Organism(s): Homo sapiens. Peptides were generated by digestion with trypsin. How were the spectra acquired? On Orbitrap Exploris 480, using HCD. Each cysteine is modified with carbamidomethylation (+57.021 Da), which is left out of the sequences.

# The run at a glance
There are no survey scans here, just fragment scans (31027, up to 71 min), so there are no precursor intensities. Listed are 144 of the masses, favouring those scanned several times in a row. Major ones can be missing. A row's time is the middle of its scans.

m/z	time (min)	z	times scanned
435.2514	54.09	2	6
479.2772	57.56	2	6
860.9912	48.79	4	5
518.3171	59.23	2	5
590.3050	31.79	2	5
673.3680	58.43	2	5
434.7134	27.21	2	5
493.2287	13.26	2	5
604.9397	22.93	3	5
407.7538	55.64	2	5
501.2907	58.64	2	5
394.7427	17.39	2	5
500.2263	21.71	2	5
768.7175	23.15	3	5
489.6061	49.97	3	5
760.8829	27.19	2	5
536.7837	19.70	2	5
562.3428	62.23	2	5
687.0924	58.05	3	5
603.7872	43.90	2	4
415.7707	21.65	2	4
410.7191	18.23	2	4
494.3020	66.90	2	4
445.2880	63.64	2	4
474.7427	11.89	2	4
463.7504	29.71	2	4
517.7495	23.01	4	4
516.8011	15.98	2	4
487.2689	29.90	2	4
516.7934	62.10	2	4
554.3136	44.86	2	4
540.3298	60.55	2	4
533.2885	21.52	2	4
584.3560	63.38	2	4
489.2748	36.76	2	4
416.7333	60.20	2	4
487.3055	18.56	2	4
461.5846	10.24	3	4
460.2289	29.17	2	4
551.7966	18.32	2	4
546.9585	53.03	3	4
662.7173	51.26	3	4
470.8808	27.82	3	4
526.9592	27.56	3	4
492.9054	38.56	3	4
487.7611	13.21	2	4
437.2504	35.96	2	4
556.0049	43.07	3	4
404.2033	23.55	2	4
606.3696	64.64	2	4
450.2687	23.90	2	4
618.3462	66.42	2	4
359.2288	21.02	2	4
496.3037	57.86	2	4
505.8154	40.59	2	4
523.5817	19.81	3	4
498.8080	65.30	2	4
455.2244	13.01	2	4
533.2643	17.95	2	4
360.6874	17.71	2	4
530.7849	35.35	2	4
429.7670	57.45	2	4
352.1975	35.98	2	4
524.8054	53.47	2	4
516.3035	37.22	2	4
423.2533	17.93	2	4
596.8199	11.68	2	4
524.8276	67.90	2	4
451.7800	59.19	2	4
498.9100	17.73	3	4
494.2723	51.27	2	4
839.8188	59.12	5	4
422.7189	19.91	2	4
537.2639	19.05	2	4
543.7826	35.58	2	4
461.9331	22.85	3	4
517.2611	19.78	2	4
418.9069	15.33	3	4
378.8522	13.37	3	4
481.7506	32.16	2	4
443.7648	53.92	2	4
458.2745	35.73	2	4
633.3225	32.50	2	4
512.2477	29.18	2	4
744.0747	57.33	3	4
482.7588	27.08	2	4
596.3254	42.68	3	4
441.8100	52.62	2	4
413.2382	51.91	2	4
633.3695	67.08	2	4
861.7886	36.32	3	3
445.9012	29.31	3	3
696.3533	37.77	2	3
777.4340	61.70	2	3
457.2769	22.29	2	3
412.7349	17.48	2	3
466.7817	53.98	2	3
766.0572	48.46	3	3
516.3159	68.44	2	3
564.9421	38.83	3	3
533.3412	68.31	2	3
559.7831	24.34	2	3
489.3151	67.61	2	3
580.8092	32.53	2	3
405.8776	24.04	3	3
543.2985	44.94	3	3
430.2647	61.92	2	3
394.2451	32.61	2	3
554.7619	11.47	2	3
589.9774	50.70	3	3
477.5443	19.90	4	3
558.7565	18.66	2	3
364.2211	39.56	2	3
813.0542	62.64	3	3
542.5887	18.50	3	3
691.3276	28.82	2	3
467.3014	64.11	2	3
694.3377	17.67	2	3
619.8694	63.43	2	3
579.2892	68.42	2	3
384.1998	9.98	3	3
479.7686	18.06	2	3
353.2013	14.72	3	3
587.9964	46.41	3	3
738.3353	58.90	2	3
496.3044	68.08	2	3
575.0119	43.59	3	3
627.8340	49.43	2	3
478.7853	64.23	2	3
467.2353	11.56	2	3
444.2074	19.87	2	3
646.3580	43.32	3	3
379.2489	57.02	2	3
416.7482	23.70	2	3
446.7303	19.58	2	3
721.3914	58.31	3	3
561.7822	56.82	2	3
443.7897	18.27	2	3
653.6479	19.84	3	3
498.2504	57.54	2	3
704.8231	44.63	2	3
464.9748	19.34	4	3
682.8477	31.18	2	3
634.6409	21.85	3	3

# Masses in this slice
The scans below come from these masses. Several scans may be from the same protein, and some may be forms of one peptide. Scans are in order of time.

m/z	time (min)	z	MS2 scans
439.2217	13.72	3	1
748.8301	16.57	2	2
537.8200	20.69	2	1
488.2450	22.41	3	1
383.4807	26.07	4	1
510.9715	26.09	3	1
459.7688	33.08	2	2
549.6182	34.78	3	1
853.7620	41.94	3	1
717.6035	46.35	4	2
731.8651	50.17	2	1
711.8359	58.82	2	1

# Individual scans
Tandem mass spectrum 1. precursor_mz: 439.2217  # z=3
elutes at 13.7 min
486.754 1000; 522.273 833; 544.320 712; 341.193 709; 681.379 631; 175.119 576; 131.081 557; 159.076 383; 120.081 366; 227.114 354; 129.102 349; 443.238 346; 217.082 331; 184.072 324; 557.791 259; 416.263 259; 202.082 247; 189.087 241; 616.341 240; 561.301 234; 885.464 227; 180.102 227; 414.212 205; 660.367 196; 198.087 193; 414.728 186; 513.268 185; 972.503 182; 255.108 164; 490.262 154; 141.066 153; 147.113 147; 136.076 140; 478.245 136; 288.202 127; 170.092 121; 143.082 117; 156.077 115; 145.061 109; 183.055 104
Matches:
  GGSAASGFHQQLR - 99%
From: Histone acetyltransferase KAT6A (KAT6A, Q92794)
Peak annotations:
y1+ 175.119
y2+ 288.202
y3+ 416.263
y4+ 544.320
y5+ 681.379
y5++ 341.193
y6++ 414.728
y7+ 885.464
y7++ 443.238
y8+ 972.503
y8++ 486.754
y9++ 522.273
y10++ 557.791
b3+ 202.082
y8-NH3++ 478.245
y9-H2O++ 513.268
b3-H2O+ 184.072
b4-H2O+ 255.108
internal SA-CO 131.081
internal SA-H2O 141.066
internal AA 143.082
internal GS 145.061
internal SA 159.076
imm. F 120.081

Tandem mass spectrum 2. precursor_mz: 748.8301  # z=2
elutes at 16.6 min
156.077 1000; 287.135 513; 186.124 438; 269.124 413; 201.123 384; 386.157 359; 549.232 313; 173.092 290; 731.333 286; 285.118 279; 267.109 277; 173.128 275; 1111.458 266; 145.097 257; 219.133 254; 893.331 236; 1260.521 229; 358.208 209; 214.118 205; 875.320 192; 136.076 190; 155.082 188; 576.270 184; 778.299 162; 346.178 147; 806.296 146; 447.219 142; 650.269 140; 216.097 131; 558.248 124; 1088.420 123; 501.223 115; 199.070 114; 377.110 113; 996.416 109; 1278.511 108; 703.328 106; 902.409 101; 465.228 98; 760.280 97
Matches:
  ATNVDGKESCESLS - 99%
From: Histone acetyltransferase KAT6A (KAT6A, Q92794)
Peak annotations:
y2+ 219.133
y9+ 996.416
y10+ 1111.458
b2+ 173.092
b3+ 287.135
b5+ 501.223
b6+ 558.248
b9+ 902.409
b12+ 1278.511
y2-H2O+ 201.123
b2-H2O+ 155.082
b3-H2O+ 269.124
b12-H2O+ 1260.521
a2+ 145.097
internal ESC 377.110

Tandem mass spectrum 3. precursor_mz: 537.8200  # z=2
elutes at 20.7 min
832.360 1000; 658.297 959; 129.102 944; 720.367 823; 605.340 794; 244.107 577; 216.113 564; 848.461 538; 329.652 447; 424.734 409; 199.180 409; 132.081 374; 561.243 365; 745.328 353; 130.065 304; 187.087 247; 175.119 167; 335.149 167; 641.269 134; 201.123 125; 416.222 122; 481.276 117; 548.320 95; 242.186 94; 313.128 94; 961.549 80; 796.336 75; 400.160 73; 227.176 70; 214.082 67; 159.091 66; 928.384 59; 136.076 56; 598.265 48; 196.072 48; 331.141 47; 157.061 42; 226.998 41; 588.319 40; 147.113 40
Matches:
  LLKDGPLYR - 99%
From: Histone acetyltransferase KAT6A (KAT6A, Q92794)
Peak annotations:
y1+ 175.119
y4+ 548.320
y5+ 605.340
y6+ 720.367
y7+ 848.461
y7++ 424.734
y8+ 961.549
y8++ 481.276
b2+ 227.176
y5-NH3+ 588.319
y7-NH3++ 416.222
a2+ 199.180
imm. Y 136.076

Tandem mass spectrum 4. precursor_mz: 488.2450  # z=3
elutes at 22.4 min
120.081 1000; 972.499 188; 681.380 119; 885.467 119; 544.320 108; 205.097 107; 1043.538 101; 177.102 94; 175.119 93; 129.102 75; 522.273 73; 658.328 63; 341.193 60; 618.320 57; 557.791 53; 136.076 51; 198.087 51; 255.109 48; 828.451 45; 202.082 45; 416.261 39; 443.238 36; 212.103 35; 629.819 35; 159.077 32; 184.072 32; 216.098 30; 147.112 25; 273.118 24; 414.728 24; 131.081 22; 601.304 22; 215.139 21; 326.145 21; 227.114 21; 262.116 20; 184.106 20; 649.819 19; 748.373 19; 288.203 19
Compared with scan 1, this peptide measures about 147.07 Da heavier. The peaks in common include that scan's y5+, y5++, y6++, y7+, y7++, y8+, y9++ and y10++.
Matches:
  FGGSAASGFHQQLR - 99%
From: Histone acetyltransferase KAT6A (KAT6A, Q92794)
Peak annotations:
y1+ 175.119
y2+ 288.203
y3+ 416.261
y4+ 544.320
y5+ 681.380
y5++ 341.193
y6+ 828.451
y6++ 414.728
y7+ 885.467
y7++ 443.238
y8+ 972.499
y9+ 1043.538
y9++ 522.273
y10++ 557.791
y11++ 601.304
y12++ 629.819
y13++ 658.328
b2+ 205.097
b3+ 262.116
y13-NH3++ 649.819
a2+ 177.102
internal SA-CO 131.081
internal SA 159.077
internal GGS-H2O 184.072
internal GSA-H2O 198.087
internal GGS 202.082
internal GSA 216.098
internal GGSA 273.118
imm. F 120.081

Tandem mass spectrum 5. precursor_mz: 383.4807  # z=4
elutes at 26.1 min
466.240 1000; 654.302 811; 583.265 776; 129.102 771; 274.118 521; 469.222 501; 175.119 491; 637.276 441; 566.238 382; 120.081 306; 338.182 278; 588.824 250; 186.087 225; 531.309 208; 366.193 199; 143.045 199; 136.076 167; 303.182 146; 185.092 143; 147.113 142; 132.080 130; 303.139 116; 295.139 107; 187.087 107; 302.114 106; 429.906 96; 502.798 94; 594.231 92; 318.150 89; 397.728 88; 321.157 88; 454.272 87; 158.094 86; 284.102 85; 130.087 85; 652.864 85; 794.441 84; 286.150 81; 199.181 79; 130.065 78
Matches:
  LLKDGPLYRLNTK - 99%
From: Histone acetyltransferase KAT6A (KAT6A, Q92794)
Peak annotations:
y1+ 147.113
y6+ 794.441
y6++ 397.728
y7++ 454.272
y7+++ 303.182
y8++ 502.798
y9++ 531.309
y10++ 588.824
y11++ 652.864
y1-H2O+ 129.102
y1-NH3+ 130.087
a2+ 199.181
imm. Y 136.076

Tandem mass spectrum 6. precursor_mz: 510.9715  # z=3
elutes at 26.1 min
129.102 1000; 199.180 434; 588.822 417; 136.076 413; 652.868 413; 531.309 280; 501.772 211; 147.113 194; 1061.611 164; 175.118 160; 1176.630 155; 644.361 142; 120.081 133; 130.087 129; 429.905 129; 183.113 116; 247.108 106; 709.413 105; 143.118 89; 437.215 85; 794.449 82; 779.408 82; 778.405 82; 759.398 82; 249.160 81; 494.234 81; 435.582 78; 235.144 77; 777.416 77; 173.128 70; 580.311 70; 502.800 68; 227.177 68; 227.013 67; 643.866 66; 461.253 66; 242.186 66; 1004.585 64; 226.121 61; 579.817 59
The same neutral mass as scan 5, at another charge and at about the same time. The peaks in common include that scan's y1+, y6+, y8++, y9++, y10++ and y11++.
Matches:
  LLKDGPLYRLNTK - 99%
From: Histone acetyltransferase KAT6A (KAT6A, Q92794)
Peak annotations:
y1+ 147.113
y6+ 794.449
y8+ 1004.585
y8++ 502.800
y9+ 1061.611
y9++ 531.309
y10+ 1176.630
y10++ 588.822
y11++ 652.868
y11+++ 435.582
y12++ 709.413
b2+ 227.177
y1-H2O+ 129.102
y1-NH3+ 130.087
y6-NH3+ 777.416
y10-H2O++ 579.817
y10-NH3++ 580.311
y11-H2O++ 643.866
y11-NH3++ 644.361
a2+ 199.180
internal LK 242.186
imm. Y 136.076

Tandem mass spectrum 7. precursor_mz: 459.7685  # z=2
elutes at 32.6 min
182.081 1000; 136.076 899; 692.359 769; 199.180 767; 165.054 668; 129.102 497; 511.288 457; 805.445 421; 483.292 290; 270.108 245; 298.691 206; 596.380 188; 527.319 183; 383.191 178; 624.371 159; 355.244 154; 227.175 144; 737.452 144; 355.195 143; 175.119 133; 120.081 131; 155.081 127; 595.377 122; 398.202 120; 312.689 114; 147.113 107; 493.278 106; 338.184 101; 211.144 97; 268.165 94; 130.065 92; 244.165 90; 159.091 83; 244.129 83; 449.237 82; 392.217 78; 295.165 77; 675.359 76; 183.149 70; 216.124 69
Compared with scan 3, the neutral mass is about 156.10 Da lighter. The peaks in common include scan 3's b2+. Shifted by that mass: that scan's y4+ to 392.217 (y3+ here), y5+ to 449.237 (y4+ here), y7+ to 692.359 (y6+ here), y8+ to 805.445 (y7+ here).
Matches:
  LLKDGPLY - 99%
From: Histone acetyltransferase KAT6A (KAT6A, Q92794)
Peak annotations:
y1+ 182.081
y2+ 295.165
y3+ 392.217
y4+ 449.237
y6+ 692.359
y7+ 805.445
b2+ 227.175
b5+ 527.319
b6+ 624.371
b6++ 312.689
b7+ 737.452
a2+ 199.180
a6+ 596.380
internal GP 155.081
internal PL-CO 183.149
internal PL 211.144
internal KD 244.129
internal GPL 268.165
internal DGP 270.108
internal DGPL 383.191
internal KDGP 398.202
imm. Y 136.076

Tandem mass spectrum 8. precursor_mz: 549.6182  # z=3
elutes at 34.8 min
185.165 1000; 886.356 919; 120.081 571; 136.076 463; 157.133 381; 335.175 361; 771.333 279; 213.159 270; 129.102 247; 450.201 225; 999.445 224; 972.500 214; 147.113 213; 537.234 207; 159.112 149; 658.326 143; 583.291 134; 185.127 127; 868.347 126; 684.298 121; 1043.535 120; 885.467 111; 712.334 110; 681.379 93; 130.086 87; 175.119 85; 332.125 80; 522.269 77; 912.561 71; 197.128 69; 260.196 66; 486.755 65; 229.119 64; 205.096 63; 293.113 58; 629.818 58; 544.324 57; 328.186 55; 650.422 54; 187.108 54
Compared with scan 4, this peptide measures about 184.12 Da heavier. The peaks in common include that scan's y4+, y5+, y7+, y8+, y9+, y9++, y12++ and y13++.
Matches:
  ALFGGSAASGFHQQLR - 99%
From: Histone acetyltransferase KAT6A (KAT6A, Q92794)
Peak annotations:
y1+ 175.119
y4+ 544.324
y5+ 681.379
y7+ 885.467
y8+ 972.500
y8++ 486.755
y9+ 1043.535
y9++ 522.269
y12++ 629.818
y13++ 658.326
b2+ 185.127
a2+ 157.133
imm. F 120.081

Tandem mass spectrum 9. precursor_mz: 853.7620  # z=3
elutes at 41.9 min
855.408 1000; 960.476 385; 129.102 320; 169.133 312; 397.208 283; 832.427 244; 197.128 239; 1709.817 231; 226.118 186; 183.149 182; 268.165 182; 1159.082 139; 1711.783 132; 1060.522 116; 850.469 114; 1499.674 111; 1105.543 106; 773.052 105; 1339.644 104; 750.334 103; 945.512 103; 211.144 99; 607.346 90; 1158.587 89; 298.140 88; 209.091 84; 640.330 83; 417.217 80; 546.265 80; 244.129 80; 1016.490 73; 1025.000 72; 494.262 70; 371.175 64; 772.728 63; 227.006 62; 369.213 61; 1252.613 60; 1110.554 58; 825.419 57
Matches:
  DKPVAEPIPICSFCLGTKEQNR - 98%
From: Histone acetyltransferase KAT6A (KAT6A, Q92794)
Peak annotations:
y3+ 417.217
y4+ 546.265
y7+ 832.427
y8+ 945.512
y9+ 1105.543
y10+ 1252.613
y11+ 1339.644
y12+ 1499.674
y12++ 750.334
y14+ 1709.817
y14++ 855.408
y16++ 960.476
y17++ 1025.000
y18++ 1060.522
y20++ 1158.587
b2+ 244.129
b6+ 640.330
b8+ 850.469
y17-NH3++ 1016.490
b2-H2O+ 226.118
b5-NH3+ 494.262
internal PV-CO 169.133
internal PI-CO 183.149
internal PV 197.128
internal PI 211.144
internal PVA 268.165
internal AEP 298.140
internal PIC 371.175
internal PVAE 397.208
internal PVAEPI 607.346
y20++ isotope 1159.082

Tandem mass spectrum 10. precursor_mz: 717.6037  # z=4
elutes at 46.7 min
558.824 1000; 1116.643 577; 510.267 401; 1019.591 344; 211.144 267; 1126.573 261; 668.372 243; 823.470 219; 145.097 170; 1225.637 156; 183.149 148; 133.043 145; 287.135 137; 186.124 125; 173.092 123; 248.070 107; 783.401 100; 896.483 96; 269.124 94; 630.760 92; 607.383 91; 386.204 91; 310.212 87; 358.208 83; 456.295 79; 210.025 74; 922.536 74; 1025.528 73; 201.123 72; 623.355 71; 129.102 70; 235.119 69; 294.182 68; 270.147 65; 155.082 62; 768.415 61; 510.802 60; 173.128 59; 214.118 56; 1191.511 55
Matches:
  ATNVDGKESCESLSCLPPVSLLPHEK - 90%
From: Histone acetyltransferase KAT6A (KAT6A, Q92794)
Peak annotations:
y4+ 510.267
y5+ 623.355
y7+ 823.470
y8+ 922.536
y9+ 1019.591
y10+ 1116.643
y10++ 558.824
b2+ 173.092
b3+ 287.135
b4+ 386.204
y1-H2O+ 129.102
b2-H2O+ 155.082
b3-H2O+ 269.124
b12-H2O++ 630.760
a2+ 145.097
a4+ 358.208
internal SL-CO 173.128
internal LP-CO 183.149
internal GK 186.124
internal SL 201.123
internal LP 211.144
internal NV 214.118
internal PH 235.119
internal SC 248.070
internal PPV 294.182
internal PPVSLL 607.383
imm. C(cam) 133.043

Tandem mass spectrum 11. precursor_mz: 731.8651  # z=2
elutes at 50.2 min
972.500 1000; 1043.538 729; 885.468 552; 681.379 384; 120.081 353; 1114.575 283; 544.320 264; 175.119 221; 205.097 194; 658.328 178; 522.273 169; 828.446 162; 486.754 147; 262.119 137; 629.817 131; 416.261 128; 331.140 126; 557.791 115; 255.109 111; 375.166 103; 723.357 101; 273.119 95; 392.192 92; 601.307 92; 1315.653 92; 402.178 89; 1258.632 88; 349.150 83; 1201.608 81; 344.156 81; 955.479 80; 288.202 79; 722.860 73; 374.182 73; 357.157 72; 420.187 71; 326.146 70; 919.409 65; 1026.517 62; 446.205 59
Same neutral mass as scan 4, in a different charge state, but 28 min later. Recurring here: that scan's y7+, y8+, y9+, y9++, y10++, y11++, y12++ and y13++.
Matches:
  FGGSAASGFHQQLR - 99%
From: Histone acetyltransferase KAT6A (KAT6A, Q92794)
Peak annotations:
y1+ 175.119
y2+ 288.202
y3+ 416.261
y4+ 544.320
y5+ 681.379
y6+ 828.446
y7+ 885.468
y8+ 972.500
y8++ 486.754
y9+ 1043.538
y9++ 522.273
y10+ 1114.575
y10++ 557.791
y11+ 1201.608
y11++ 601.307
y12+ 1258.632
y12++ 629.817
y13+ 1315.653
y13++ 658.328
b2+ 205.097
b3+ 262.119
b4+ 349.150
b5+ 420.187
b10+ 919.409
y8-NH3+ 955.479
y9-NH3+ 1026.517
b4-H2O+ 331.140
b5-H2O+ 402.178
a5+ 392.192
prec-H2O++ 722.860
internal GGSA 273.119
imm. F 120.081
prec-H2O++ isotope 723.357

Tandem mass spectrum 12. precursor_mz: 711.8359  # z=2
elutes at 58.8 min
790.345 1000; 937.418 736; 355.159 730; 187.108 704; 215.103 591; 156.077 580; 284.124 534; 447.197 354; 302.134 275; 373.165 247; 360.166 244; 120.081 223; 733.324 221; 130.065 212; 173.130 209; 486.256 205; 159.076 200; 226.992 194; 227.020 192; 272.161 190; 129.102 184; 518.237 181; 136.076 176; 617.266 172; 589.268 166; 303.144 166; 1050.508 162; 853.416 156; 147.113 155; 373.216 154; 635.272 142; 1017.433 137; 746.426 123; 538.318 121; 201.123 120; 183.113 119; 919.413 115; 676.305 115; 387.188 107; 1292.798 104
Matches:
  DVSALFGGSAASGFH - 99%
From: Histone acetyltransferase KAT6A (KAT6A, Q92794)
Peak annotations:
y1+ 156.077
y2+ 303.144
y3+ 360.166
y4+ 447.197
y5+ 518.237
y6+ 589.268
y7+ 676.305
y8+ 733.324
y9+ 790.345
y10+ 937.418
y11+ 1050.508
b2+ 215.103
b3+ 302.134
b4+ 373.165
b5+ 486.256
y10-H2O+ 919.413
b3-H2O+ 284.124
b4-H2O+ 355.159
a2+ 187.108
internal SA 159.076
internal SAL 272.161
imm. F 120.081

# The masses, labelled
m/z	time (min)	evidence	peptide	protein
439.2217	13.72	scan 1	GGSAASGFHQQLR	KAT6A
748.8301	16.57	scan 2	ATNVDGKESCESLS	KAT6A
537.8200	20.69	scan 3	LLKDGPLYR	KAT6A
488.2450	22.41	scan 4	FGGSAASGFHQQLR	KAT6A
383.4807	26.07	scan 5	LLKDGPLYRLNTK	KAT6A
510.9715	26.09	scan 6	LLKDGPLYRLNTK	KAT6A
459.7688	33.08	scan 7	LLKDGPLY	KAT6A
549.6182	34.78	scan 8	ALFGGSAASGFHQQLR	KAT6A
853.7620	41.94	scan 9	DKPVAEPIPICSFCLGTKEQNR	KAT6A
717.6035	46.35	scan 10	ATNVDGKESCESLSCLPPVSLLPHEK	KAT6A
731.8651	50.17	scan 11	FGGSAASGFHQQLR	KAT6A
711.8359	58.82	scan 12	DVSALFGGSAASGFH	KAT6A

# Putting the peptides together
- Scans 1, 2, 3, 4, 5, 6, 7, 8, 9, 10, 11 and 12: 10 peptides of Histone acetyltransferase KAT6A (KAT6A, Q92794). These scans cover residues 130-148 and 160-220 of its 2004 residues.